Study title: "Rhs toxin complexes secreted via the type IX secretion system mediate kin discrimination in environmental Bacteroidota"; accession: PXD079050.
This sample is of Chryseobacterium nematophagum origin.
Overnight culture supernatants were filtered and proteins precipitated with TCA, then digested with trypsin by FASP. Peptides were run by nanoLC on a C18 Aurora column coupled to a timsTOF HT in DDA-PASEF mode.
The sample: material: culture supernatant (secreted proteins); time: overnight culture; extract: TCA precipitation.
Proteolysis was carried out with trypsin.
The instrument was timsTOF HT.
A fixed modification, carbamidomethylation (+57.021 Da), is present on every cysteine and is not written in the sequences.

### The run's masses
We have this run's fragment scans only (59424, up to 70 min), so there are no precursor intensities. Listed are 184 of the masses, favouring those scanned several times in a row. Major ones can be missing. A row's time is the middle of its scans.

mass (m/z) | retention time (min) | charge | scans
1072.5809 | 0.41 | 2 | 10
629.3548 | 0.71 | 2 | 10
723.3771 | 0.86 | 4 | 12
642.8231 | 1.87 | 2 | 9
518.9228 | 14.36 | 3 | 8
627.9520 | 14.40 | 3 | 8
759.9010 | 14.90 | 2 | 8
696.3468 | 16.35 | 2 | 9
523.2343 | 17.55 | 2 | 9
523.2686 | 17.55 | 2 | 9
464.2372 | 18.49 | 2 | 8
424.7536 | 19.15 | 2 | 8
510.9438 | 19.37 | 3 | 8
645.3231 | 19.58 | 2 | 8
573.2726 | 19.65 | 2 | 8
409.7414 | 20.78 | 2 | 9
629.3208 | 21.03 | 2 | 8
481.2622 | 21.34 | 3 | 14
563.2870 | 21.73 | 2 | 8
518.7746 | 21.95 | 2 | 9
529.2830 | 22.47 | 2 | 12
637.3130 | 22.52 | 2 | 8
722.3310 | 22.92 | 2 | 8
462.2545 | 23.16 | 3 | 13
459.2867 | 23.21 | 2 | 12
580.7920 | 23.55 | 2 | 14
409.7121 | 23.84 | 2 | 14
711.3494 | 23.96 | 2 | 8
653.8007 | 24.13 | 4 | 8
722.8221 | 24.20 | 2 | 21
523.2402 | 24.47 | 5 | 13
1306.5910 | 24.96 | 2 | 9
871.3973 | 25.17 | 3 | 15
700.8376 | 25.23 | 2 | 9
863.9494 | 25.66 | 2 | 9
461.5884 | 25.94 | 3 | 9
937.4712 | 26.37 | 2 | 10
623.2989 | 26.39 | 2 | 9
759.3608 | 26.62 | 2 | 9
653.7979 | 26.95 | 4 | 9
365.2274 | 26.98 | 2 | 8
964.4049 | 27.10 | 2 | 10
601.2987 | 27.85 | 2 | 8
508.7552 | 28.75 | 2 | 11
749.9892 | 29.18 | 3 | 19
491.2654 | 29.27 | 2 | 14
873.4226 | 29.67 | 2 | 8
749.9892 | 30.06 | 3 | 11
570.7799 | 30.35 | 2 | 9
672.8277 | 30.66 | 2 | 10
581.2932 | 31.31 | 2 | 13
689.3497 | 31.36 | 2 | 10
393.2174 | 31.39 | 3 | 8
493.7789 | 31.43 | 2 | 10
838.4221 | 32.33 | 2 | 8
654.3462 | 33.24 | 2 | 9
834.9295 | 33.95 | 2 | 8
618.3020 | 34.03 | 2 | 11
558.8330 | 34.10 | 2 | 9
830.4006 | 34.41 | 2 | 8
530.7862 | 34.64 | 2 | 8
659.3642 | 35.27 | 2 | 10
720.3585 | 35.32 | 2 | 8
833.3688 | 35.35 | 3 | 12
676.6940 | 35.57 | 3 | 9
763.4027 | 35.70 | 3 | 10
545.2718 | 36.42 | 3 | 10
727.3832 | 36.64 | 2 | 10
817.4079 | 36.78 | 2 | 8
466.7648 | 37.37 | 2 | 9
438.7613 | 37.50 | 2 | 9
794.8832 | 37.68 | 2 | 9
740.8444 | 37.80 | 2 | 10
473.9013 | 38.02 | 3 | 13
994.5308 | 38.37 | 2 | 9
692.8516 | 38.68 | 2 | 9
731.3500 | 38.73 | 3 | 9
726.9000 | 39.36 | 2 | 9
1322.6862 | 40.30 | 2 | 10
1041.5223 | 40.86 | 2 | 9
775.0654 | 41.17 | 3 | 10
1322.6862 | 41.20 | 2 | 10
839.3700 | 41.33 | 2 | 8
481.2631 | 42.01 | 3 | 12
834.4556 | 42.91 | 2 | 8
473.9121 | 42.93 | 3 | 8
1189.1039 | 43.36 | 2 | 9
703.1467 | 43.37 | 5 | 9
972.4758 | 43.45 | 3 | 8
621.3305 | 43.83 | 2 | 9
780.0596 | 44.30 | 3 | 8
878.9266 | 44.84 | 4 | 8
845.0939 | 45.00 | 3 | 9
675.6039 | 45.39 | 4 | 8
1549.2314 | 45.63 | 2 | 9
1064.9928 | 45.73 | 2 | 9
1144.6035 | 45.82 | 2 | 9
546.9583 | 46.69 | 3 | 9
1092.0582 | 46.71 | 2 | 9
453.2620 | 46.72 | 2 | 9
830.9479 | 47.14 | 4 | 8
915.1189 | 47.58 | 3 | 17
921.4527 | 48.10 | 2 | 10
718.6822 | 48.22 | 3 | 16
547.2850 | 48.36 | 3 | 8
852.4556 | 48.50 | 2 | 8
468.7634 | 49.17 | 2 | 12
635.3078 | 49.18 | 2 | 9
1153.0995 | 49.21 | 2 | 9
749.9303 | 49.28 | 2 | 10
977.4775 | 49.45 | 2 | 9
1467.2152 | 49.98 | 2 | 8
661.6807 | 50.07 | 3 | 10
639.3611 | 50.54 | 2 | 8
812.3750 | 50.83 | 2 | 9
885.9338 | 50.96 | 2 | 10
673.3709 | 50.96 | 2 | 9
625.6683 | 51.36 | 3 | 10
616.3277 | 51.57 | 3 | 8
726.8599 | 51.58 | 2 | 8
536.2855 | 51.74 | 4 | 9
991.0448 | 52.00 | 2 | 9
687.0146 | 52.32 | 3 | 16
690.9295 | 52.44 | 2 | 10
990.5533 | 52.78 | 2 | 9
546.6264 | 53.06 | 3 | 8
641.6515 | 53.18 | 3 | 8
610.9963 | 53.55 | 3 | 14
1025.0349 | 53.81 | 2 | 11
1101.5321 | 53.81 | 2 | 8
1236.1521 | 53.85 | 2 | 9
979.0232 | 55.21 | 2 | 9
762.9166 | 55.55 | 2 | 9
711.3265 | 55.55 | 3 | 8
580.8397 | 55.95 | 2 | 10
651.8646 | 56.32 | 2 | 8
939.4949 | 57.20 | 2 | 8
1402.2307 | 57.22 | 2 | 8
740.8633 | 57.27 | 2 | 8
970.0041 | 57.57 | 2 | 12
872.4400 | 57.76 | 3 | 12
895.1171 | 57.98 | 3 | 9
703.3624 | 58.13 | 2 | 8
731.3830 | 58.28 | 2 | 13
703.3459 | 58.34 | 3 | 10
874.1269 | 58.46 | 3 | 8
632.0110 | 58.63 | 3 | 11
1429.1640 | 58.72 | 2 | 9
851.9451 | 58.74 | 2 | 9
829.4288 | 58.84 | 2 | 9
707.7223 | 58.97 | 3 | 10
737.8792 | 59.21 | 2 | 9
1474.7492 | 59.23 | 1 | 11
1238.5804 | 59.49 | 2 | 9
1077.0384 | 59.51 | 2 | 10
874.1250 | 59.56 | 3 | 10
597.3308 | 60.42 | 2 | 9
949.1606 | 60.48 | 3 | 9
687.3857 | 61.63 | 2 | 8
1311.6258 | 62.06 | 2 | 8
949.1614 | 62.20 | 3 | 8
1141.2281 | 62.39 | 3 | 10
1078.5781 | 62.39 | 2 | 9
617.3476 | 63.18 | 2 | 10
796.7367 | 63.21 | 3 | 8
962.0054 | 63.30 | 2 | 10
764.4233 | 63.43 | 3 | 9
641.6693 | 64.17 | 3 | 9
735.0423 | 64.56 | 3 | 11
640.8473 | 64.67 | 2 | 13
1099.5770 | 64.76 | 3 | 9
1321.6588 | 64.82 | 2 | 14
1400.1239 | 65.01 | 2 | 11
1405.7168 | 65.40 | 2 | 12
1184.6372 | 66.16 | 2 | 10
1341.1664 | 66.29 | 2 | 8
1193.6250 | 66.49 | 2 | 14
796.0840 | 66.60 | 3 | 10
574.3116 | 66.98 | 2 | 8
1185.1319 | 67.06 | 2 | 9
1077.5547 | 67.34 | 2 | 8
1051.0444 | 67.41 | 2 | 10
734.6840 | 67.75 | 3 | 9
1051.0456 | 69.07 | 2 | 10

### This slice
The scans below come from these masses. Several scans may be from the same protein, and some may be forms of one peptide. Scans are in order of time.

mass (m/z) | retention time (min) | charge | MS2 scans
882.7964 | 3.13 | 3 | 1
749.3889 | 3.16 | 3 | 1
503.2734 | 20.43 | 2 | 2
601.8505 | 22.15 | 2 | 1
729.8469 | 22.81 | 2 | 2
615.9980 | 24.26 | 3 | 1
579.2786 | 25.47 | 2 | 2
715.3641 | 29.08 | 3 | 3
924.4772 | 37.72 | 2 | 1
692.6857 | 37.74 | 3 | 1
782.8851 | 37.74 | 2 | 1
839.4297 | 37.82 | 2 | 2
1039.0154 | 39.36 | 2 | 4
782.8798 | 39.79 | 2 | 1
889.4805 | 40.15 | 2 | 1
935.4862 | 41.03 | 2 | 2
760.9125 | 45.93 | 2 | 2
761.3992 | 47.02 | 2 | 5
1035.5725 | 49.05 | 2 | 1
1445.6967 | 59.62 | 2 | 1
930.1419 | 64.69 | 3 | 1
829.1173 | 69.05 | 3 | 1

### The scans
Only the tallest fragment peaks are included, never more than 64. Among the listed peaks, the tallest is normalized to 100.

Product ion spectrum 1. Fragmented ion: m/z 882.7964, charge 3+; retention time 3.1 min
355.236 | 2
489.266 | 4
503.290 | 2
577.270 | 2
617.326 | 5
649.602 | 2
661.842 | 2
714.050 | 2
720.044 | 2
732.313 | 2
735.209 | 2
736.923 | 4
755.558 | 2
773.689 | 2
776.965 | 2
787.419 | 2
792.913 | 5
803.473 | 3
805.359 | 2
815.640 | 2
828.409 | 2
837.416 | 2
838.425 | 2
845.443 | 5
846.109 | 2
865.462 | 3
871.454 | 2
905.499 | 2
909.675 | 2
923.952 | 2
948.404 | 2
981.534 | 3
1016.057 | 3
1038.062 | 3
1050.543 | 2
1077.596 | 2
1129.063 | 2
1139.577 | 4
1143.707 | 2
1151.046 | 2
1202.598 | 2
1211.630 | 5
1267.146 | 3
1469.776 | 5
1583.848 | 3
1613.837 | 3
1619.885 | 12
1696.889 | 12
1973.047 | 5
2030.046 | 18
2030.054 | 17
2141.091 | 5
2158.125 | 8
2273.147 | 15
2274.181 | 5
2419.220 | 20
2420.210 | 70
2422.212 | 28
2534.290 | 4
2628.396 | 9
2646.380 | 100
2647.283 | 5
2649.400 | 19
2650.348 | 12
Sequence: ILFDQGYILNFKFEDSAVQGTIK
Estimated probability: 99%
Fragment matches:
355.236 | 2 ?
489.266 | 4 b4
503.290 | 2 ?
577.270 | 2 ?
617.326 | 5 b5
649.602 | 2 ?
661.842 | 2 y12²⁺
714.050 | 2 ?
720.044 | 2 ?
732.313 | 2 ?
735.209 | 2 ?
736.923 | 4 ?
755.558 | 2 ?
773.689 | 2 ?
776.965 | 2 ?
787.419 | 2 ?
792.913 | 5 ?
803.473 | 3 y8
805.359 | 2 ?
815.640 | 2 ?
828.409 | 2 ?
837.416 | 2 b7
838.425 | 2 b7 isotope
845.443 | 5 ?
846.109 | 2 ?
865.462 | 3 ?
871.454 | 2 ?
905.499 | 2 y16²⁺
909.675 | 2 ?
923.952 | 2 ?
948.404 | 2 ?
981.534 | 3 ?
1016.057 | 3 ?
1038.062 | 3 ?
1050.543 | 2 ?
1077.596 | 2 ?
1129.063 | 2 ?
1139.577 | 4 ?
1143.707 | 2 ?
1151.046 | 2 ?
1202.598 | 2 ?
1211.630 | 5 ?
1267.146 | 3 y22²⁺
1469.776 | 5 y13
1583.848 | 3 ?
1613.837 | 3 ?
1619.885 | 12 ?
1696.889 | 12 y15
1973.047 | 5 y17
2030.046 | 18 ?
2030.054 | 17 y18
2141.091 | 5 y19-NH3
2158.125 | 8 y19
2273.147 | 15 y20
2274.181 | 5 ?
2419.220 | 20 ?
2420.210 | 70 y21
2422.212 | 28 ?
2534.290 | 4 ?
2628.396 | 9 ?
2646.380 | 100 prec
2647.283 | 5 ?
2649.400 | 19 ?
2650.348 | 12 ?

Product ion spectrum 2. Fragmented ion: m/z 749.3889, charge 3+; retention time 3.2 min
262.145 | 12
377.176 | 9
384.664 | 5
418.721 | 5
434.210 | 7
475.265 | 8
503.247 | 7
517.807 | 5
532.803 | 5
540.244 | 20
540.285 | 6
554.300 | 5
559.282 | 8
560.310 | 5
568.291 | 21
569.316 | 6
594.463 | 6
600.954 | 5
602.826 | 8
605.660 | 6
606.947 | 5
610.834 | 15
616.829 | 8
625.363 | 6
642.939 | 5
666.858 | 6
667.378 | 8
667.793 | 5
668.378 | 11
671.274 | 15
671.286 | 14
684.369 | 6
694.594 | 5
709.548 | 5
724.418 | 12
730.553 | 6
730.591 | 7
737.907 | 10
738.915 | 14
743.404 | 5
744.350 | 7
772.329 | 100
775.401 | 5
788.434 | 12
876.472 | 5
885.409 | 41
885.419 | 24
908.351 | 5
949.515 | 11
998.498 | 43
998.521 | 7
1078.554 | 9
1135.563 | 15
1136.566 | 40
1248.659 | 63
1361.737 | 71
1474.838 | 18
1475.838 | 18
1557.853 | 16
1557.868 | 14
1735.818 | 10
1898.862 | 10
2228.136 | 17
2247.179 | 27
Sequence: IHNKDLDIEGLLLTMYDSR
Estimated probability: 99%
Fragment matches:
262.145 | 12 ?
377.176 | 9 y3
384.664 | 5 ?
418.721 | 5 b7²⁺
434.210 | 7 y7-H2O²⁺
475.265 | 8 b8²⁺
503.247 | 7 ?
517.807 | 5 ?
532.803 | 5 ?
540.244 | 20 y4
540.285 | 6 ?
554.300 | 5 ?
559.282 | 8 b10-H2O²⁺
560.310 | 5 ?
568.291 | 21 b10²⁺
569.316 | 6 ?
594.463 | 6 ?
600.954 | 5 ?
602.826 | 8 ?
605.660 | 6 ?
606.947 | 5 ?
610.834 | 15 ?
616.829 | 8 ?
625.363 | 6 ?
642.939 | 5 ?
666.858 | 6 ?
667.378 | 8 ?
667.793 | 5 ?
668.378 | 11 ?
671.274 | 15 ?
671.286 | 14 y5
684.369 | 6 ?
694.594 | 5 ?
709.548 | 5 ?
724.418 | 12 ?
730.553 | 6 ?
730.591 | 7 ?
737.907 | 10 b13²⁺
738.915 | 14 ?
743.404 | 5 ?
744.350 | 7 ?
772.329 | 100 y6
775.401 | 5 ?
788.434 | 12 b14²⁺
876.472 | 5 ?
885.409 | 41 y7
885.419 | 24 ?
908.351 | 5 ?
949.515 | 11 b8
998.498 | 43 y8
998.521 | 7 ?
1078.554 | 9 b9
1135.563 | 15 b10
1136.566 | 40 ?
1248.659 | 63 b11
1361.737 | 71 b12
1474.838 | 18 b13
1475.838 | 18 b13 isotope
1557.853 | 16 ?
1557.868 | 14 b14-H2O
1735.818 | 10 ?
1898.862 | 10 ?
2228.136 | 17 ?
2247.179 | 27 ?

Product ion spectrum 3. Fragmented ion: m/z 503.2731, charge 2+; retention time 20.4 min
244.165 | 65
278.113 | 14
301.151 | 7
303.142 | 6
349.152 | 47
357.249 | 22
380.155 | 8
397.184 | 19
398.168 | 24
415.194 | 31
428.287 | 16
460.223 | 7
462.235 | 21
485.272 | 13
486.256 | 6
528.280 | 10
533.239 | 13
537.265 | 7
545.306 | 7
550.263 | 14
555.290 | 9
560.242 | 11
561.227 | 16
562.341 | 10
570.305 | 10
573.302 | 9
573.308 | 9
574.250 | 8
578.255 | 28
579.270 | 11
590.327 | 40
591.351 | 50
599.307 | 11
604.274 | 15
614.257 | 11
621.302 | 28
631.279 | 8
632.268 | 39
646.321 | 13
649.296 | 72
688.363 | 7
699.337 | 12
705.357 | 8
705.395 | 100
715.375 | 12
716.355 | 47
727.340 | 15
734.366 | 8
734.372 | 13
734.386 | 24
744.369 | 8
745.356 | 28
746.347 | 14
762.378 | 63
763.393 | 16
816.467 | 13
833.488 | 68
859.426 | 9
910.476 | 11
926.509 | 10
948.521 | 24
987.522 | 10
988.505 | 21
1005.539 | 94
Sequence: GDKNYALPK
Estimated probability: 99%
Fragment matches:
244.165 | 65 y2
278.113 | 14 NY internal
301.151 | 7 b3
303.142 | 6 ?
349.152 | 47 NYA internal
357.249 | 22 y3
380.155 | 8 ?
397.184 | 19 b4-H2O
398.168 | 24 b4-NH3
415.194 | 31 b4
428.287 | 16 y4
460.223 | 7 ?
462.235 | 21 NYAL internal
485.272 | 13 ?
486.256 | 6 ?
528.280 | 10 ?
533.239 | 13 ?
537.265 | 7 ?
545.306 | 7 ?
550.263 | 14 a5
555.290 | 9 ?
560.242 | 11 b5-H2O
561.227 | 16 b5-NH3
562.341 | 10 ?
570.305 | 10 ?
573.302 | 9 ?
573.308 | 9 ?
574.250 | 8 ?
578.255 | 28 b5
579.270 | 11 ?
590.327 | 40 ?
591.351 | 50 y5
599.307 | 11 ?
604.274 | 15 ?
614.257 | 11 ?
621.302 | 28 a6
631.279 | 8 b6-H2O
632.268 | 39 b6-NH3
646.321 | 13 ?
649.296 | 72 b6
688.363 | 7 y6-NH3
699.337 | 12 ?
705.357 | 8 ?
705.395 | 100 y6
715.375 | 12 ?
716.355 | 47 ?
727.340 | 15 ?
734.366 | 8 ?
734.372 | 13 ?
734.386 | 24 a7
744.369 | 8 b7-H2O
745.356 | 28 b7-NH3
746.347 | 14 ?
762.378 | 63 b7
763.393 | 16 ?
816.467 | 13 y7-NH3
833.488 | 68 y7
859.426 | 9 b8
910.476 | 11 ?
926.509 | 10 ?
948.521 | 24 y8
987.522 | 10 ?
988.505 | 21 ?
1005.539 | 94 prec

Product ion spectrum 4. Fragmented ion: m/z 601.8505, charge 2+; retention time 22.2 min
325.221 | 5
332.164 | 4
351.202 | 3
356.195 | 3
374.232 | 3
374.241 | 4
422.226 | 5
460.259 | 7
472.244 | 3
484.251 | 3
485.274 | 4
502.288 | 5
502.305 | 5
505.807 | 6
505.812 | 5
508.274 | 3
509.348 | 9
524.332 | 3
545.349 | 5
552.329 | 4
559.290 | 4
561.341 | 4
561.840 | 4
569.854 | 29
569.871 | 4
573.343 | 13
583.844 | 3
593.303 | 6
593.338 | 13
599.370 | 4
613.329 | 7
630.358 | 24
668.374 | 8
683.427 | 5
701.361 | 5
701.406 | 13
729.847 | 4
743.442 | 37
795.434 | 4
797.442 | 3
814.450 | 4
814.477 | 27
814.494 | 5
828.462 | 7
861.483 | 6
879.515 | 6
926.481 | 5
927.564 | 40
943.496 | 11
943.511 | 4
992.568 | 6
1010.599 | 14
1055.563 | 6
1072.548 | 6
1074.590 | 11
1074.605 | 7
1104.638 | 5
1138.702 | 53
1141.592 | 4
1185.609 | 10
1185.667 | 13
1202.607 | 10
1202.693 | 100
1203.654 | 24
Sequence: M[+15.9949]AKIIGIANQK
Estimated probability: 95%
Fragment matches:
325.221 | 5 ?
332.164 | 4 ?
351.202 | 3 ?
356.195 | 3 ?
374.232 | 3 ?
374.241 | 4 ?
422.226 | 5 ?
460.259 | 7 b4
472.244 | 3 ?
484.251 | 3 ?
485.274 | 4 ?
502.288 | 5 ?
502.305 | 5 ?
505.807 | 6 ?
505.812 | 5 ?
508.274 | 3 ?
509.348 | 9 b5-CH4SO
524.332 | 3 ?
545.349 | 5 a5
552.329 | 4 ?
559.290 | 4 ?
561.341 | 4 ?
561.840 | 4 ?
569.854 | 29 prec-CH4SO²⁺
569.871 | 4 ?
573.343 | 13 b5
583.844 | 3 ?
593.303 | 6 ?
593.338 | 13 prec-NH3²⁺
599.370 | 4 ?
613.329 | 7 b6-NH3
630.358 | 24 b6
668.374 | 8 ?
683.427 | 5 ?
701.361 | 5 ?
701.406 | 13 ?
729.847 | 4 ?
743.442 | 37 b7
795.434 | 4 ?
797.442 | 3 ?
814.450 | 4 ?
814.477 | 27 ?
814.494 | 5 b8
828.462 | 7 ?
861.483 | 6 ?
879.515 | 6 ?
926.481 | 5 ?
927.564 | 40 ?
943.496 | 11 ?
943.511 | 4 ?
992.568 | 6 ?
1010.599 | 14 ?
1055.563 | 6 ?
1072.548 | 6 ?
1074.590 | 11 ?
1074.605 | 7 ?
1104.638 | 5 ?
1138.702 | 53 ?
1141.592 | 4 ?
1185.609 | 10 ?
1185.667 | 13 ?
1202.607 | 10 ?
1202.693 | 100 prec
1203.654 | 24 ?

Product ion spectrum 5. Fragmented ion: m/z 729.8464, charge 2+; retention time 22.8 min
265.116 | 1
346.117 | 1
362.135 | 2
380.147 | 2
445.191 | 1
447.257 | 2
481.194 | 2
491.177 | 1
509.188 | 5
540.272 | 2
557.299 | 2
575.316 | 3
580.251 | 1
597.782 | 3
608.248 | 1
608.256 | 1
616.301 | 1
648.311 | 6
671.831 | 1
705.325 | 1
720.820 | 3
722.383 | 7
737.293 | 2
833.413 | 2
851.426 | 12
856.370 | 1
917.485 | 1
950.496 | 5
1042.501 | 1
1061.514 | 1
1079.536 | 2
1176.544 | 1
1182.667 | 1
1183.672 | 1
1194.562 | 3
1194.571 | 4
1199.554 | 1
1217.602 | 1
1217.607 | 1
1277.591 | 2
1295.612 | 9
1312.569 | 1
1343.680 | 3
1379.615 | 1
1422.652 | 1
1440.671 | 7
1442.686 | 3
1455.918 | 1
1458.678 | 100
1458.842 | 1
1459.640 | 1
Sequence: YTDQ[+0.9840]VEFQKGDK
Estimated probability: 99%
Fragment matches:
265.116 | 1 b2
346.117 | 1 ?
362.135 | 2 b3-H2O
380.147 | 2 b3
445.191 | 1 TDQ[+0.9840]V internal
447.257 | 2 y4
481.194 | 2 a4
491.177 | 1 b4-H2O
509.188 | 5 b4
540.272 | 2 y9²⁺
557.299 | 2 y5-H2O
575.316 | 3 y5
580.251 | 1 ?
597.782 | 3 y10²⁺
608.248 | 1 ?
608.256 | 1 b5
616.301 | 1 ?
648.311 | 6 y11²⁺
671.831 | 1 ?
705.325 | 1 ?
720.820 | 3 ?
722.383 | 7 y6
737.293 | 2 b6
833.413 | 2 y7-H2O
851.426 | 12 y7
856.370 | 1 ?
917.485 | 1 ?
950.496 | 5 y8
1042.501 | 1 ?
1061.514 | 1 ?
1079.536 | 2 y9
1176.544 | 1 y10-H2O
1182.667 | 1 ?
1183.672 | 1 ?
1194.562 | 3 y10
1194.571 | 4 ?
1199.554 | 1 ?
1217.602 | 1 ?
1217.607 | 1 ?
1277.591 | 2 y11-H2O
1295.612 | 9 y11
1312.569 | 1 b11
1343.680 | 3 ?
1379.615 | 1 ?
1422.652 | 1 ?
1440.671 | 7 ?
1442.686 | 3 ?
1455.918 | 1 ?
1458.678 | 100 prec
1458.842 | 1 ?
1459.640 | 1 ?

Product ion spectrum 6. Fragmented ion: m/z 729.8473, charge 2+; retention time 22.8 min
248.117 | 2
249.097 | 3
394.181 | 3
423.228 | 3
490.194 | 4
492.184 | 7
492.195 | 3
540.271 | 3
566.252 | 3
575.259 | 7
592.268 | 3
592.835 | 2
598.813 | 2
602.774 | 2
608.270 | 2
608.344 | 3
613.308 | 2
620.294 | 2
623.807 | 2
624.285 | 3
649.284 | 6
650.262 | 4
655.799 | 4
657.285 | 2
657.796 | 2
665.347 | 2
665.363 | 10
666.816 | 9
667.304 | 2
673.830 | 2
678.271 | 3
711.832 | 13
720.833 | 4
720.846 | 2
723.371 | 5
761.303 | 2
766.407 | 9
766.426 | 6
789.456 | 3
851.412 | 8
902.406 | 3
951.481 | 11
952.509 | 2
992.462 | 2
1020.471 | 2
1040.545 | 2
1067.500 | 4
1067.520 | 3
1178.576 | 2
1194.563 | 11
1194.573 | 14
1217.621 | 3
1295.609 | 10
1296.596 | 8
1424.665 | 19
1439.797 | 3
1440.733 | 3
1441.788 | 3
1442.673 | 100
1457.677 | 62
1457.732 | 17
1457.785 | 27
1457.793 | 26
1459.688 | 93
Sequence: no reliable match

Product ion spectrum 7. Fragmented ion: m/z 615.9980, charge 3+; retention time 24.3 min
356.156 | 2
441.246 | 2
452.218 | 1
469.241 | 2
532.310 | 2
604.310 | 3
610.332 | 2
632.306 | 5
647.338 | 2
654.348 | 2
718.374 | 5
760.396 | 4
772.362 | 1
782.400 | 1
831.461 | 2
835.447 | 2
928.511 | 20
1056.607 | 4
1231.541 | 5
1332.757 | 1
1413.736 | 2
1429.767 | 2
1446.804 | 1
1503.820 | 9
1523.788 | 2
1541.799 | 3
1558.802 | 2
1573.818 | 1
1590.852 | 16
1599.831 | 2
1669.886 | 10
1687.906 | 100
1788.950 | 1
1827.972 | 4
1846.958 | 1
Sequence: no reliable match

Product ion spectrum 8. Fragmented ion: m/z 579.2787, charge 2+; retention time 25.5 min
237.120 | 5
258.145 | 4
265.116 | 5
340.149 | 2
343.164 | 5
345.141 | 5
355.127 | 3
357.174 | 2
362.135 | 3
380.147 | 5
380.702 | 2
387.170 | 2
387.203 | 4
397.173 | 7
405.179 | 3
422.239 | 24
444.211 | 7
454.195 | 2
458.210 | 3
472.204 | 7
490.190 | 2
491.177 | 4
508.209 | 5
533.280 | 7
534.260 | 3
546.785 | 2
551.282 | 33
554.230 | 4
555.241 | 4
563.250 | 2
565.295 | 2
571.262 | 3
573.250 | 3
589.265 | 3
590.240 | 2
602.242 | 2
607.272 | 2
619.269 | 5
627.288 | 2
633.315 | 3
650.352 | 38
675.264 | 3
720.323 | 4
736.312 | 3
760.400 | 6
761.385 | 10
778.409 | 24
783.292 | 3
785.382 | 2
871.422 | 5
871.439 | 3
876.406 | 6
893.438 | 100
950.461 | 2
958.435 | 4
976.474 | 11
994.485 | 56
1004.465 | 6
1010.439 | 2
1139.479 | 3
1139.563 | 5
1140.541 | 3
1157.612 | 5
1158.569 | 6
Relative to scan 5, this peptide measures about 301.14 Da lighter. The peaks in common include that scan's b2 and b3. Shifted by that mass: that scan's y9 to 778.409 (y6 here), y10 to 893.438 (y7 here), y11 to 994.485 (y8 here).
Sequence: YTDQVEFQK
Estimated probability: 99%
Fragment matches:
237.120 | 5 a2
258.145 | 4 y2-NH3
265.116 | 5 b2
340.149 | 2 ?
343.164 | 5 DQV internal
345.141 | 5 TDQ internal
355.127 | 3 ?
357.174 | 2 QVE internal
362.135 | 3 b3-H2O
380.147 | 5 b3
380.702 | 2 y6-H2O²⁺
387.170 | 2 ?
387.203 | 4 ?
397.173 | 7 ?
405.179 | 3 EFQ internal
422.239 | 24 y3
444.211 | 7 TDQV internal
454.195 | 2 ?
458.210 | 3 ?
472.204 | 7 DQVE internal
490.190 | 2 b4-H2O
491.177 | 4 b4-NH3
508.209 | 5 b4
533.280 | 7 ?
534.260 | 3 y4-NH3
546.785 | 2 ?
551.282 | 33 y4
554.230 | 4 ?
555.241 | 4 ?
563.250 | 2 ?
565.295 | 2 ?
571.262 | 3 ?
573.250 | 3 ?
589.265 | 3 b5-H2O
590.240 | 2 b5-NH3
602.242 | 2 ?
607.272 | 2 b5
619.269 | 5 ?
627.288 | 2 ?
633.315 | 3 ?
650.352 | 38 y5
675.264 | 3 ?
720.323 | 4 ?
736.312 | 3 b6
760.400 | 6 y6-H2O
761.385 | 10 y6-NH3
778.409 | 24 y6
783.292 | 3 ?
785.382 | 2 ?
871.422 | 5 ?
871.439 | 3 ?
876.406 | 6 y7-NH3
893.438 | 100 y7
950.461 | 2 ?
958.435 | 4 ?
976.474 | 11 y8-H2O
994.485 | 56 y8
1004.465 | 6 ?
1010.439 | 2 ?
1139.479 | 3 ?
1139.563 | 5 ?
1140.541 | 3 ?
1157.612 | 5 ?
1158.569 | 6 ?

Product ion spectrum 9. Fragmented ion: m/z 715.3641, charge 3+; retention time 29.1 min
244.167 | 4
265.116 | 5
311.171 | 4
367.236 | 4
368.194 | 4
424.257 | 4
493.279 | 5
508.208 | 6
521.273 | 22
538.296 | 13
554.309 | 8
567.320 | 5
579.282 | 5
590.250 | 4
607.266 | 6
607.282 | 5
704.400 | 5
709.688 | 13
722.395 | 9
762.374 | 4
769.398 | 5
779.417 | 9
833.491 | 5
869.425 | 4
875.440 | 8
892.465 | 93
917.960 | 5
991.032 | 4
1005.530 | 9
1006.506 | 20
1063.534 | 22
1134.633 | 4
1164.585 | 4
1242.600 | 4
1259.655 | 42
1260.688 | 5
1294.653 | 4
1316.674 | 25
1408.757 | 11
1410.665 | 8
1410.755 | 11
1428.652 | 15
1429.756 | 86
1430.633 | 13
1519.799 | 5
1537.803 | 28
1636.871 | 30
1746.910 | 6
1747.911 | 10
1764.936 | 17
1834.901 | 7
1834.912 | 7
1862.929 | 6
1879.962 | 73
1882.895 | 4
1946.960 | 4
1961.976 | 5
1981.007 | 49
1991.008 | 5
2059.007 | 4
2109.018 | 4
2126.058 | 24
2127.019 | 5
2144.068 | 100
Against scan 8, this peptide measures about 986.53 Da heavier. The peaks in common include that scan's b2, b4 and b5. Moved by the same mass: that scan's y3 to 1408.757 (y12 here), y4 to 1537.803 (y13 here), y5 to 1636.871 (y14 here), y6 to 1764.936 (y15 here), y7 to 1879.962 (y16 here).
Sequence: YTDQVEFQKGDKNYALPK
Estimated probability: 99%
Fragment matches:
244.167 | 4 y2
265.116 | 5 b2
311.171 | 4 ?
367.236 | 4 ?
368.194 | 4 ?
424.257 | 4 ?
493.279 | 5 ?
508.208 | 6 b4
521.273 | 22 ?
538.296 | 13 ?
554.309 | 8 ?
567.320 | 5 y10²⁺
579.282 | 5 a5
590.250 | 4 b5-NH3
607.266 | 6 b5
607.282 | 5 ?
704.400 | 5 ?
709.688 | 13 prec-NH3³⁺
722.395 | 9 ?
762.374 | 4 ?
769.398 | 5 y13²⁺
779.417 | 9 ?
833.491 | 5 y7
869.425 | 4 ?
875.440 | 8 ?
892.465 | 93 ?
917.960 | 5 ?
991.032 | 4 ?
1005.530 | 9 y9
1006.506 | 20 ?
1063.534 | 22 ?
1134.633 | 4 ?
1164.585 | 4 ?
1242.600 | 4 ?
1259.655 | 42 ?
1260.688 | 5 ?
1294.653 | 4 ?
1316.674 | 25 ?
1408.757 | 11 y12
1410.665 | 8 ?
1410.755 | 11 ?
1428.652 | 15 ?
1429.756 | 86 ?
1430.633 | 13 ?
1519.799 | 5 y13-H2O
1537.803 | 28 y13
1636.871 | 30 y14
1746.910 | 6 y15-H2O
1747.911 | 10 y15-NH3
1764.936 | 17 y15
1834.901 | 7 ?
1834.912 | 7 ?
1862.929 | 6 y16-NH3
1879.962 | 73 y16
1882.895 | 4 b16-H2O
1946.960 | 4 ?
1961.976 | 5 ?
1981.007 | 49 y17
1991.008 | 5 ?
2059.007 | 4 ?
2109.018 | 4 ?
2126.058 | 24 ?
2127.019 | 5 ?
2144.068 | 100 prec

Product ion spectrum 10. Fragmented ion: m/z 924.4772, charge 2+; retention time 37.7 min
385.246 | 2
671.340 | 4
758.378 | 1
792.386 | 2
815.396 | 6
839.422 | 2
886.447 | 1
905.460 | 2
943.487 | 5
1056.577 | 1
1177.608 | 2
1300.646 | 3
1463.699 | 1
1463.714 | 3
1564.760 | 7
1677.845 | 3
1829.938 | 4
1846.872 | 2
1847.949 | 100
Sequence: GLLTYDEIKGSPYYTK
Estimated probability: 99%
Fragment matches:
385.246 | 2 b4
671.340 | 4 y5
758.378 | 1 y6
792.386 | 2 b7
815.396 | 6 y7
839.422 | 2 y14²⁺
886.447 | 1 ?
905.460 | 2 b8
943.487 | 5 y8
1056.577 | 1 y9
1177.608 | 2 b11
1300.646 | 3 y11
1463.699 | 1 y12
1463.714 | 3 ?
1564.760 | 7 y13
1677.845 | 3 y14
1829.938 | 4 ?
1846.872 | 2 ?
1847.949 | 100 prec

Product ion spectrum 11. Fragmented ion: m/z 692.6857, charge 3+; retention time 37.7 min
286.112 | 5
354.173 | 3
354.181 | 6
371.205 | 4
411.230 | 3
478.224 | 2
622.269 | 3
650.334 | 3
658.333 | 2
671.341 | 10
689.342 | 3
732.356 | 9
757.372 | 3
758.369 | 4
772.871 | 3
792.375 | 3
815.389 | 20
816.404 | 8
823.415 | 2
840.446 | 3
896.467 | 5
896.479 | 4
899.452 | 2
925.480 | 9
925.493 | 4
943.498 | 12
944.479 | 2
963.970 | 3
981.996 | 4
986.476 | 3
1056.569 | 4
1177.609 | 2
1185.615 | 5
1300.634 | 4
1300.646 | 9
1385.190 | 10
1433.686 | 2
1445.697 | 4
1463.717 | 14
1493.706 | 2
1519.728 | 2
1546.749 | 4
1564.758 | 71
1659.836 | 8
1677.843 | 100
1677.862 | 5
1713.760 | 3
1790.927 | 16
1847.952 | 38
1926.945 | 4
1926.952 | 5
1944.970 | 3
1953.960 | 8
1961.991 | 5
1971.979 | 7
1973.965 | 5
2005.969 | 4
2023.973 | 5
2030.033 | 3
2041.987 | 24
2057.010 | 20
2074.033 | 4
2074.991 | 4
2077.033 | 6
Against scan 10, the neutral mass is about 228.10 Da heavier. Shared peaks include scan 10's y6, y7, y8, y9, y11, y12, y13 and y14.
Sequence: NNGLLTYDEIKGSPYYTK
Estimated probability: 99%
Fragment matches:
286.112 | 5 b3
354.173 | 3 ?
354.181 | 6 ?
371.205 | 4 ?
411.230 | 3 y3
478.224 | 2 ?
622.269 | 3 ?
650.334 | 3 ?
658.333 | 2 ?
671.341 | 10 y5
689.342 | 3 ?
732.356 | 9 y12²⁺
757.372 | 3 ?
758.369 | 4 y6
772.871 | 3 ?
792.375 | 3 ?
815.389 | 20 y7
816.404 | 8 ?
823.415 | 2 ?
840.446 | 3 ?
896.467 | 5 ?
896.479 | 4 ?
899.452 | 2 ?
925.480 | 9 y8-H2O
925.493 | 4 ?
943.498 | 12 y8
944.479 | 2 ?
963.970 | 3 ?
981.996 | 4 ?
986.476 | 3 ?
1056.569 | 4 y9
1177.609 | 2 ?
1185.615 | 5 y10
1300.634 | 4 ?
1300.646 | 9 y11
1385.190 | 10 ?
1433.686 | 2 ?
1445.697 | 4 y12-H2O
1463.717 | 14 y12
1493.706 | 2 ?
1519.728 | 2 ?
1546.749 | 4 y13-H2O
1564.758 | 71 y13
1659.836 | 8 y14-H2O
1677.843 | 100 y14
1677.862 | 5 ?
1713.760 | 3 ?
1790.927 | 16 y15
1847.952 | 38 y16
1926.945 | 4 ?
1926.952 | 5 ?
1944.970 | 3 y17-NH3
1953.960 | 8 ?
1961.991 | 5 y17
1971.979 | 7 ?
1973.965 | 5 ?
2005.969 | 4 ?
2023.973 | 5 ?
2030.033 | 3 ?
2041.987 | 24 ?
2057.010 | 20 ?
2074.033 | 4 ?
2074.991 | 4 ?
2077.033 | 6 ?

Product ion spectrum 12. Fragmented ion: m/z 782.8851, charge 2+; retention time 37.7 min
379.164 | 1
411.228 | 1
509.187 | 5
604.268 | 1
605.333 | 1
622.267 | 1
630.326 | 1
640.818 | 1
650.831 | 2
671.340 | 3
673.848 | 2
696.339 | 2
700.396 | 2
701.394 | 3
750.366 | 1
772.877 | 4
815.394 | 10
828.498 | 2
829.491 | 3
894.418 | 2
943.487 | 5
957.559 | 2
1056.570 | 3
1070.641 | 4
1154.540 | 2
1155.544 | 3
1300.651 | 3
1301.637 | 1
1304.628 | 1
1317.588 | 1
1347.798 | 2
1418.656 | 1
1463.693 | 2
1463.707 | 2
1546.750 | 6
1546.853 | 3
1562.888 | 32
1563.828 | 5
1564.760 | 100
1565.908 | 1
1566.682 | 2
Against scan 10, the neutral mass is about 283.18 Da lighter. Shared peaks include that scan's y5, y7, y8, y9, y11 and y12. Moved by the same mass: that scan's b8 to 622.267 (b5 here), b11 to 894.418 (b8 here).
Sequence: TYDEIKGSPYYTK
Estimated probability: 99%
Fragment matches:
379.164 | 1 ?
411.228 | 1 y3
509.187 | 5 b4
604.268 | 1 b5-H2O
605.333 | 1 ?
622.267 | 1 b5
630.326 | 1 ?
640.818 | 1 ?
650.831 | 2 y11²⁺
671.340 | 3 y5
673.848 | 2 ?
696.339 | 2 ?
700.396 | 2 ?
701.394 | 3 ?
750.366 | 1 b6
772.877 | 4 ?
815.394 | 10 y7
828.498 | 2 ?
829.491 | 3 ?
894.418 | 2 b8
943.487 | 5 y8
957.559 | 2 ?
1056.570 | 3 y9
1070.641 | 4 ?
1154.540 | 2 b10
1155.544 | 3 b10 isotope
1300.651 | 3 y11
1301.637 | 1 ?
1304.628 | 1 ?
1317.588 | 1 b11
1347.798 | 2 ?
1418.656 | 1 b12
1463.693 | 2 ?
1463.707 | 2 y12
1546.750 | 6 ?
1546.853 | 3 ?
1562.888 | 32 ?
1563.828 | 5 ?
1564.760 | 100 prec
1565.908 | 1 ?
1566.682 | 2 ?

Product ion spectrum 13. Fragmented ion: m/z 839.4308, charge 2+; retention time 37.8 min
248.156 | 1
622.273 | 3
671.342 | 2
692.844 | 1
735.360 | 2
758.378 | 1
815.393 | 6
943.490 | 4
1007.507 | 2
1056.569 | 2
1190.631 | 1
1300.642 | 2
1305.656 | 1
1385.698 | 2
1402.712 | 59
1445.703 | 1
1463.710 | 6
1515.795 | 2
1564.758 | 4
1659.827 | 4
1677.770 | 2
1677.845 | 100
Compared with scan 12, this peptide measures about 113.09 Da heavier. The peaks in common include that scan's y5, y7, y8, y9, y11 and y12. Moved by the same mass: scan 12's b4 to 622.273 (b5 here), b5 to 735.360 (b6 here), b8 to 1007.507 (b9 here).
Sequence: LTYDEIKGSPYYTK
Estimated probability: 99%
Fragment matches:
248.156 | 1 ?
622.273 | 3 b5
671.342 | 2 y5
692.844 | 1 ?
735.360 | 2 b6
758.378 | 1 y6
815.393 | 6 y7
943.490 | 4 y8
1007.507 | 2 b9
1056.569 | 2 y9
1190.631 | 1 ?
1300.642 | 2 y11
1305.656 | 1 ?
1385.698 | 2 ?
1402.712 | 59 ?
1445.703 | 1 y12-H2O
1463.710 | 6 y12
1515.795 | 2 ?
1564.758 | 4 y13
1659.827 | 4 ?
1677.770 | 2 ?
1677.845 | 100 prec

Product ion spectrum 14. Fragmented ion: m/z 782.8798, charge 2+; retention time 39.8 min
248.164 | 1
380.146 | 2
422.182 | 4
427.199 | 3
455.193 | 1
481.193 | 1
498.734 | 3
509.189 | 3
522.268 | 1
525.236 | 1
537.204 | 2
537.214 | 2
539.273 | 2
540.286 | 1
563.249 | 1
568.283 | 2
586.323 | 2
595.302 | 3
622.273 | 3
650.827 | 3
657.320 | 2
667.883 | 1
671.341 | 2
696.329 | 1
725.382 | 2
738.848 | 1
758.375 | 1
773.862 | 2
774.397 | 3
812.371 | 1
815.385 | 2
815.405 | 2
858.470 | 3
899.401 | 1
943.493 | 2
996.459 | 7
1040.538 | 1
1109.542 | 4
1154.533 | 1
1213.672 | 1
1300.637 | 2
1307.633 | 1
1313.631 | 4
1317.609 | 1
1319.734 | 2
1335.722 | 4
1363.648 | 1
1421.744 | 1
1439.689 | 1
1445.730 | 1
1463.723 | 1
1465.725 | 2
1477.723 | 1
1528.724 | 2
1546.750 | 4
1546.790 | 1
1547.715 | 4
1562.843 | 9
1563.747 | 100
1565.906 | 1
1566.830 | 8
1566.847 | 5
Same precursor as scan 12, but 2 min later. The peaks in common include scan 12's b10, b11, y5, y7, y8, y11, y11²⁺ and y12.
Sequence: TYDEIKGSPYYTK
Estimated probability: 90%
Fragment matches:
248.164 | 1 y2
380.146 | 2 b3
422.182 | 4 ?
427.199 | 3 ?
455.193 | 1 ?
481.193 | 1 a4
498.734 | 3 ?
509.189 | 3 b4
522.268 | 1 ?
525.236 | 1 ?
537.204 | 2 ?
537.214 | 2 ?
539.273 | 2 ?
540.286 | 1 ?
563.249 | 1 ?
568.283 | 2 ?
586.323 | 2 ?
595.302 | 3 ?
622.273 | 3 b5
650.827 | 3 y11²⁺
657.320 | 2 ?
667.883 | 1 ?
671.341 | 2 y5
696.329 | 1 ?
725.382 | 2 ?
738.848 | 1 ?
758.375 | 1 y6
773.862 | 2 ?
774.397 | 3 ?
812.371 | 1 ?
815.385 | 2 y7
815.405 | 2 ?
858.470 | 3 ?
899.401 | 1 ?
943.493 | 2 y8
996.459 | 7 ?
1040.538 | 1 ?
1109.542 | 4 ?
1154.533 | 1 b10
1213.672 | 1 ?
1300.637 | 2 y11
1307.633 | 1 ?
1313.631 | 4 ?
1317.609 | 1 b11
1319.734 | 2 ?
1335.722 | 4 ?
1363.648 | 1 ?
1421.744 | 1 ?
1439.689 | 1 ?
1445.730 | 1 ?
1463.723 | 1 y12
1465.725 | 2 ?
1477.723 | 1 ?
1528.724 | 2 ?
1546.750 | 4 ?
1546.790 | 1 ?
1547.715 | 4 ?
1562.843 | 9 ?
1563.747 | 100 ?
1565.906 | 1 ?
1566.830 | 8 ?
1566.847 | 5 ?

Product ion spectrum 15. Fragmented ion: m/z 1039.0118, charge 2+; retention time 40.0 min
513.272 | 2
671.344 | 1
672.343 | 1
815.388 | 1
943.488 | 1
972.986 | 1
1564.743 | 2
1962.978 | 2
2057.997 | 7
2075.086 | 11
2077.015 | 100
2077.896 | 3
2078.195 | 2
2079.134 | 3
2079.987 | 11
Relative to scan 11, this peptide measures about 0.97 Da heavier. Recurring here: that scan's y5, y7, y8 and y13. Moved by the same mass: scan 11's y17 to 1962.978.
Sequence: NN[+0.9840]GLLTYDEIKGSPYYTK
Estimated probability: 80%
Fragment matches:
513.272 | 2 b5
671.344 | 1 y5
672.343 | 1 ?
815.388 | 1 y7
943.488 | 1 y8
972.986 | 1 y17-H2O²⁺
1564.743 | 2 y13
1962.978 | 2 y17
2057.997 | 7 ?
2075.086 | 11 ?
2077.015 | 100 prec
2077.896 | 3 ?
2078.195 | 2 ?
2079.134 | 3 ?
2079.987 | 11 ?

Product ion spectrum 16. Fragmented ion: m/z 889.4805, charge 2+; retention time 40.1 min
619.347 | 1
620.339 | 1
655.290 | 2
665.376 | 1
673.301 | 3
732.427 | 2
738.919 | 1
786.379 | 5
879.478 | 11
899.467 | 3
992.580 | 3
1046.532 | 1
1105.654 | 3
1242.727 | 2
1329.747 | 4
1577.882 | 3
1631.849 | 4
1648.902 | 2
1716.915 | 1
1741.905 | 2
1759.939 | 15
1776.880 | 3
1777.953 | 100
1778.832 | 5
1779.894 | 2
Sequence: EATFSHILFLNTKEK
Estimated probability: 99%
Fragment matches:
619.347 | 1 y5
620.339 | 1 ?
655.290 | 2 b6-H2O
665.376 | 1 y11²⁺
673.301 | 3 b6
732.427 | 2 y6
738.919 | 1 y12²⁺
786.379 | 5 b7
879.478 | 11 y7
899.467 | 3 b8
992.580 | 3 y8
1046.532 | 1 b9
1105.654 | 3 y9
1242.727 | 2 y10
1329.747 | 4 y11
1577.882 | 3 y13
1631.849 | 4 b14
1648.902 | 2 y14
1716.915 | 1 ?
1741.905 | 2 ?
1759.939 | 15 ?
1776.880 | 3 ?
1777.953 | 100 prec
1778.832 | 5 ?
1779.894 | 2 ?

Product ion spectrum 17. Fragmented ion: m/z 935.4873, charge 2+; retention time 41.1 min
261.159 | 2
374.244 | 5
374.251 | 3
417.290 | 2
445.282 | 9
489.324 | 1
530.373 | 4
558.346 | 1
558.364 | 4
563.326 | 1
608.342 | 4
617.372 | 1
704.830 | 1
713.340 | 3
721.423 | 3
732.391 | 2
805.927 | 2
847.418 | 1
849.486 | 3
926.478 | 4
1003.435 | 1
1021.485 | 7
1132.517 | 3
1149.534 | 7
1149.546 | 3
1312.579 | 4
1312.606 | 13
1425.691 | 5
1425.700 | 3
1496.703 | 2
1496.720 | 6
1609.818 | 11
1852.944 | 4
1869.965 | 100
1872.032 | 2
Sequence: FILALYQSSDDENKVK
Estimated probability: 99%
Fragment matches:
261.159 | 2 b2
374.244 | 5 b3
374.251 | 3 ?
417.290 | 2 a4
445.282 | 9 b4
489.324 | 1 ?
530.373 | 4 a5
558.346 | 1 ?
558.364 | 4 b5
563.326 | 1 ?
608.342 | 4 ?
617.372 | 1 y5
704.830 | 1 y12-NH3²⁺
713.340 | 3 y12²⁺
721.423 | 3 b6
732.391 | 2 y6
805.927 | 2 ?
847.418 | 1 y7
849.486 | 3 b7
926.478 | 4 prec-H2O²⁺
1003.435 | 1 ?
1021.485 | 7 y9
1132.517 | 3 y10-NH3
1149.534 | 7 y10
1149.546 | 3 ?
1312.579 | 4 ?
1312.606 | 13 y11
1425.691 | 5 y12
1425.700 | 3 ?
1496.703 | 2 b13
1496.720 | 6 y13
1609.818 | 11 y14
1852.944 | 4 ?
1869.965 | 100 prec
1872.032 | 2 ?

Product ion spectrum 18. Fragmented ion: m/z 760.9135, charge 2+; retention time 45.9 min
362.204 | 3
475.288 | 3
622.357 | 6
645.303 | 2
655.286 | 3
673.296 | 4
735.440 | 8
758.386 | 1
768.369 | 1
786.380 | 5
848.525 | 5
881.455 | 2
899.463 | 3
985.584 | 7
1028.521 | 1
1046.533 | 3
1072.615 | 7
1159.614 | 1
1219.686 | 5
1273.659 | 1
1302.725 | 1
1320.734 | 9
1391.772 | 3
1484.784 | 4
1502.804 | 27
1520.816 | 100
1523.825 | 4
Compared with scan 16, the neutral mass is about 257.13 Da lighter. Shared peaks include that scan's b6, b7, b8 and b9. Shifted by that mass: scan 16's y5 to 362.204 (y3 here), y6 to 475.288 (y4 here), y7 to 622.357 (y5 here), y8 to 735.440 (y6 here), y9 to 848.525 (y7 here).
Sequence: EATFSHILFLNTK
Estimated probability: 99%
Fragment matches:
362.204 | 3 y3
475.288 | 3 y4
622.357 | 6 y5
645.303 | 2 a6
655.286 | 3 b6-H2O
673.296 | 4 b6
735.440 | 8 y6
758.386 | 1 a7
768.369 | 1 b7-H2O
786.380 | 5 b7
848.525 | 5 y7
881.455 | 2 b8-H2O
899.463 | 3 b8
985.584 | 7 y8
1028.521 | 1 b9-H2O
1046.533 | 3 b9
1072.615 | 7 y9
1159.614 | 1 b10
1219.686 | 5 y10
1273.659 | 1 b11
1302.725 | 1 y11-H2O
1320.734 | 9 y11
1391.772 | 3 y12
1484.784 | 4 ?
1502.804 | 27 ?
1520.816 | 100 prec
1523.825 | 4 ?

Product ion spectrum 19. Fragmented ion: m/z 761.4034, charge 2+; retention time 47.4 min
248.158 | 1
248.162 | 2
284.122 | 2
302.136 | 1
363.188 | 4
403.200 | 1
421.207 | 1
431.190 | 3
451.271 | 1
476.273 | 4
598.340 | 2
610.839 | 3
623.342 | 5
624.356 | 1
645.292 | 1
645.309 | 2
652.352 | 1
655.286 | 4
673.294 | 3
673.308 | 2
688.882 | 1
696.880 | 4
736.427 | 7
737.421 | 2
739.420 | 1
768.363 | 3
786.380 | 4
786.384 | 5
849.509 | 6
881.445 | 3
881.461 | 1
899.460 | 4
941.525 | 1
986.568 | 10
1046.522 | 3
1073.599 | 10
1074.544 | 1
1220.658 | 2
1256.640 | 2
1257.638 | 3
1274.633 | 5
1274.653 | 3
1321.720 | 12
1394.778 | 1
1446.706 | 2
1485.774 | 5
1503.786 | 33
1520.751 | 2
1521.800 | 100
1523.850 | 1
Relative to scan 18, this peptide measures about 0.98 Da heavier. Recurring here: scan 18's b6, b7, b8 and b9. Shifted by that mass: that scan's b11 to 1274.633, y3 to 363.188, y4 to 476.273, y5 to 623.342, y6 to 736.427.
Sequence: EATFSHILFLN[+0.9840]TK
Estimated probability: 99%
Fragment matches:
248.158 | 1 ?
248.162 | 2 y2
284.122 | 2 b3-H2O
302.136 | 1 b3
363.188 | 4 y3
403.200 | 1 ?
421.207 | 1 ?
431.190 | 3 b4-H2O
451.271 | 1 ?
476.273 | 4 y4
598.340 | 2 ?
610.839 | 3 y10²⁺
623.342 | 5 y5
624.356 | 1 ?
645.292 | 1 ?
645.309 | 2 ?
652.352 | 1 y11-H2O²⁺
655.286 | 4 b6-H2O
673.294 | 3 b6
673.308 | 2 ?
688.882 | 1 ?
696.880 | 4 y12²⁺
736.427 | 7 y6
737.421 | 2 ?
739.420 | 1 ?
768.363 | 3 b7-H2O
786.380 | 4 b7
786.384 | 5 ?
849.509 | 6 y7
881.445 | 3 b8-H2O
881.461 | 1 ?
899.460 | 4 b8
941.525 | 1 ?
986.568 | 10 y8
1046.522 | 3 b9
1073.599 | 10 y9
1074.544 | 1 ?
1220.658 | 2 y10
1256.640 | 2 b11-H2O
1257.638 | 3 ?
1274.633 | 5 b11
1274.653 | 3 ?
1321.720 | 12 y11
1394.778 | 1 ?
1446.706 | 2 ?
1485.774 | 5 ?
1503.786 | 33 ?
1520.751 | 2 ?
1521.800 | 100 prec
1523.850 | 1 ?

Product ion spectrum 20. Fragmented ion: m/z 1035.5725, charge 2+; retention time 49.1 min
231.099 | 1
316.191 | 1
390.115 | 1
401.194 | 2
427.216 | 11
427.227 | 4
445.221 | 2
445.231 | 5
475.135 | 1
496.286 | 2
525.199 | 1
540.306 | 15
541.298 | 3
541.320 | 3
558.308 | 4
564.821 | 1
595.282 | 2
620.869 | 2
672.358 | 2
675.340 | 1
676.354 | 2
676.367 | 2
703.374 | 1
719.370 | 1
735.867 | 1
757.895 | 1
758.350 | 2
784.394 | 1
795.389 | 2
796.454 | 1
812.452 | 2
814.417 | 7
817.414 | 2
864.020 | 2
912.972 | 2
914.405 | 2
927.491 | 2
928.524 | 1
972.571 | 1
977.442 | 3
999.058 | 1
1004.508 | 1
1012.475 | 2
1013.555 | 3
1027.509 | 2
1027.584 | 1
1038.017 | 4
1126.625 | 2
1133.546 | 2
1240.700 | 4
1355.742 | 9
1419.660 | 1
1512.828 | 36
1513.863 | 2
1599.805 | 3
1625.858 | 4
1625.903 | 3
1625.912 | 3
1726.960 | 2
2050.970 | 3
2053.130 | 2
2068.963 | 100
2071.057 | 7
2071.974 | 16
Sequence: no reliable match

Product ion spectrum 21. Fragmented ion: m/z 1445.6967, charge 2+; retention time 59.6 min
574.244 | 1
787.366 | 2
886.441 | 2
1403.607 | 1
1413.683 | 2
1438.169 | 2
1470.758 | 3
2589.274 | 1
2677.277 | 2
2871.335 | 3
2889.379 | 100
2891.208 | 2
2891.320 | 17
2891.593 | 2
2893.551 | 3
Sequence: not identified

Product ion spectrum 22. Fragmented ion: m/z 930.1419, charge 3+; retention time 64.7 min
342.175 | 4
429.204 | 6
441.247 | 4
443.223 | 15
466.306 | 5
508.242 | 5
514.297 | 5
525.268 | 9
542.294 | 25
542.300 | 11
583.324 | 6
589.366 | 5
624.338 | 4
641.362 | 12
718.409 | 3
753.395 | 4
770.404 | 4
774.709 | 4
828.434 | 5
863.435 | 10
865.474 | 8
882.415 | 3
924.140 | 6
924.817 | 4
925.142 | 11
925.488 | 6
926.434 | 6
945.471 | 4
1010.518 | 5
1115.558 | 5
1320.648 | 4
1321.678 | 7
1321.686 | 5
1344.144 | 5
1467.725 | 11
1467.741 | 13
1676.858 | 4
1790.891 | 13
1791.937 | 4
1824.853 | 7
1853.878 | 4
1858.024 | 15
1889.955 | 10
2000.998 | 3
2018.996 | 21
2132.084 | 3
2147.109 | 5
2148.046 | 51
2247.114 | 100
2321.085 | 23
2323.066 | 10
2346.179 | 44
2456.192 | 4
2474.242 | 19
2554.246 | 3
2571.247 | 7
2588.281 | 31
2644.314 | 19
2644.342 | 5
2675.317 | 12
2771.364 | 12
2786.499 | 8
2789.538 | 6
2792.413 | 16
Sequence: LSNQVVEEVNAHFPEMVFETIISR
Estimated probability: 99%
Fragment matches:
342.175 | 4 NQV internal
429.204 | 6 ?
441.247 | 4 NQVV internal
443.223 | 15 b4
466.306 | 5 ?
508.242 | 5 ?
514.297 | 5 a5
525.268 | 9 b5-NH3
542.294 | 25 b5
542.300 | 11 ?
583.324 | 6 ?
589.366 | 5 y5
624.338 | 4 b6-NH3
641.362 | 12 b6
718.409 | 3 y6
753.395 | 4 ?
770.404 | 4 b7
774.709 | 4 ?
828.434 | 5 ?
863.435 | 10 y22³⁺
865.474 | 8 y7
882.415 | 3 b8-NH3
924.140 | 6 prec-H2O³⁺
924.817 | 4 ?
925.142 | 11 ?
925.488 | 6 ?
926.434 | 6 ?
945.471 | 4 ?
1010.518 | 5 ?
1115.558 | 5 ?
1320.648 | 4 b12
1321.678 | 7 y11
1321.686 | 5 ?
1344.144 | 5 ?
1467.725 | 11 b13
1467.741 | 13 ?
1676.858 | 4 y14
1790.891 | 13 y15
1791.937 | 4 ?
1824.853 | 7 b16
1853.878 | 4 ?
1858.024 | 15 ?
1889.955 | 10 y16
2000.998 | 3 y17-H2O
2018.996 | 21 y17
2132.084 | 3 ?
2147.109 | 5 ?
2148.046 | 51 y18
2247.114 | 100 y19
2321.085 | 23 ?
2323.066 | 10 ?
2346.179 | 44 y20
2456.192 | 4 ?
2474.242 | 19 y21
2554.246 | 3 ?
2571.247 | 7 y22-NH3
2588.281 | 31 y22
2644.314 | 19 ?
2644.342 | 5 ?
2675.317 | 12 y23
2771.364 | 12 ?
2786.499 | 8 ?
2789.538 | 6 ?
2792.413 | 16 ?

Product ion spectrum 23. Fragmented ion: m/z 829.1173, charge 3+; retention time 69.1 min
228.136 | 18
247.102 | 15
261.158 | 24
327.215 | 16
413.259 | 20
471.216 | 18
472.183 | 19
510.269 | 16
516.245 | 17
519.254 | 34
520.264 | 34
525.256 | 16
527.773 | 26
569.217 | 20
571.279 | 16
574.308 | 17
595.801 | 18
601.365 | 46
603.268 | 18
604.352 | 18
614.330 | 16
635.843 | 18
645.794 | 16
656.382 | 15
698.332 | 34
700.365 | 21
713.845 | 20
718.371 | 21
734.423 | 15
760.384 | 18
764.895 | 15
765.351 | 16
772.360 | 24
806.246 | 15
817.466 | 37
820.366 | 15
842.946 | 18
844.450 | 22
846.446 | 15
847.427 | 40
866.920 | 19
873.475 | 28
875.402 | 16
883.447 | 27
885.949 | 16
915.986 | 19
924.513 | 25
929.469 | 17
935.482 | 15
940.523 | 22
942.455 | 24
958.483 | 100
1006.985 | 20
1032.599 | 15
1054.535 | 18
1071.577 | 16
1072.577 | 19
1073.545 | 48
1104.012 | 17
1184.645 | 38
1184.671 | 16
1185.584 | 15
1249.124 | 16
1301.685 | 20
Sequence: GAVQYIQLAEEVLLNNENLIKN
Estimated probability: 90%
Fragment matches:
228.136 | 18 b3
247.102 | 15 ?
261.158 | 24 y2
327.215 | 16 ?
413.259 | 20 ?
471.216 | 18 LNNE internal
472.183 | 19 ?
510.269 | 16 ?
516.245 | 17 ?
519.254 | 34 b5
520.264 | 34 ?
525.256 | 16 ?
527.773 | 26 y9-NH3²⁺
569.217 | 20 ?
571.279 | 16 ?
574.308 | 17 ?
595.801 | 18 ?
601.365 | 46 y5
603.268 | 18 ?
604.352 | 18 ?
614.330 | 16 b6-H2O
635.843 | 18 ?
645.794 | 16 ?
656.382 | 15 ?
698.332 | 34 ?
700.365 | 21 ?
713.845 | 20 ?
718.371 | 21 ?
734.423 | 15 ?
760.384 | 18 ?
764.895 | 15 ?
765.351 | 16 ?
772.360 | 24 ?
806.246 | 15 ?
817.466 | 37 ?
820.366 | 15 ?
842.946 | 18 ?
844.450 | 22 y7
846.446 | 15 ?
847.427 | 40 ?
866.920 | 19 ?
873.475 | 28 b8
875.402 | 16 ?
883.447 | 27 ?
885.949 | 16 ?
915.986 | 19 ?
924.513 | 25 ?
929.469 | 17 ?
935.482 | 15 ?
940.523 | 22 ?
942.455 | 24 ?
958.483 | 100 y8
1006.985 | 20 ?
1032.599 | 15 ?
1054.535 | 18 y9-NH3
1071.577 | 16 y9
1072.577 | 19 y9 isotope
1073.545 | 48 b10
1104.012 | 17 ?
1184.645 | 38 ?
1184.671 | 16 y10
1185.584 | 15 b11-NH3
1249.124 | 16 ?
1301.685 | 20 b12

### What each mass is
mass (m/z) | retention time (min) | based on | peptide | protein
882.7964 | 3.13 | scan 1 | ILFDQGYILNFKFEDSAVQGTIK | rpsH
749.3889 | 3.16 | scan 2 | IHNKDLDIEGLLLTMYDSR | ParA family protein (A0A3M7THP7)
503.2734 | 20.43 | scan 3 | GDKNYALPK | Uncharacterized protein (A0A3M7LF57)
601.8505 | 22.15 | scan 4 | M[+15.9949]AKIIGIANQK | ParA family protein (A0A3M7THP7)
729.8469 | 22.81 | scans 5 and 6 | YTDQ[+0.9840]VEFQKGDK | Uncharacterized protein (A0A3M7LF57)
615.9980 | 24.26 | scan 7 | unlabelled | -
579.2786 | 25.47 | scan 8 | YTDQVEFQK | Uncharacterized protein (A0A3M7LF57)
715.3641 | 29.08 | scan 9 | YTDQVEFQKGDKNYALPK | Uncharacterized protein (A0A3M7LF57)
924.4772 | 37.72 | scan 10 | GLLTYDEIKGSPYYTK | Uncharacterized protein (A0A3M7LF57)
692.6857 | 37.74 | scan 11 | NNGLLTYDEIKGSPYYTK | Uncharacterized protein (A0A3M7LF57)
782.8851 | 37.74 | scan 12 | TYDEIKGSPYYTK | Uncharacterized protein (A0A3M7LF57)
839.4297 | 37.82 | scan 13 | LTYDEIKGSPYYTK | Uncharacterized protein (A0A3M7LF57)
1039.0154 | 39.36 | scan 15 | NN[+0.9840]GLLTYDEIKGSPYYTK (uncertain) | Uncharacterized protein (A0A3M7LF57), if the peptide is right
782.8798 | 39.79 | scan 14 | TYDEIKGSPYYTK | Uncharacterized protein (A0A3M7LF57)
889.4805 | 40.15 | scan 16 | EATFSHILFLNTKEK | Uncharacterized protein (A0A3M7LF57)
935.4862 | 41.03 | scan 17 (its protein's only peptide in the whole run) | FILALYQSSDDENKVK | DUF1795 domain-containing protein (A0A3M7LAG8) (rests on one peptide)
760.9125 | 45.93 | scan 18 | EATFSHILFLNTK | Uncharacterized protein (A0A3M7LF57)
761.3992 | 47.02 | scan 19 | EATFSHILFLN[+0.9840]TK | Uncharacterized protein (A0A3M7LF57)
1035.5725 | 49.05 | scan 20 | unlabelled | -
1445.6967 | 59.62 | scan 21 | unlabelled | -
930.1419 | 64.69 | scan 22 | LSNQVVEEVNAHFPEMVFETIISR | ParA family protein (A0A3M7THP7)
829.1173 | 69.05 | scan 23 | GAVQYIQLAEEVLLNNENLIKN | ParA family protein (A0A3M7THP7)

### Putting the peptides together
- Scans 2, 4, 22 and 23: 4 peptides of ParA family protein (D1631_14660, A0A3M7THP7). These scans cover residues 1-11, 169-187, 190-213 and 236-257 of its 257 residues.
- Scans 3, 5, 8, 9, 10, 11, 12, 13, 14, 16, 18 and 19: 10 peptides of Uncharacterized protein (D1632_00015, A0A3M7LF57). These scans cover residues 47-64 and 85-117 of its 230 residues. Scan 15 may belong here too.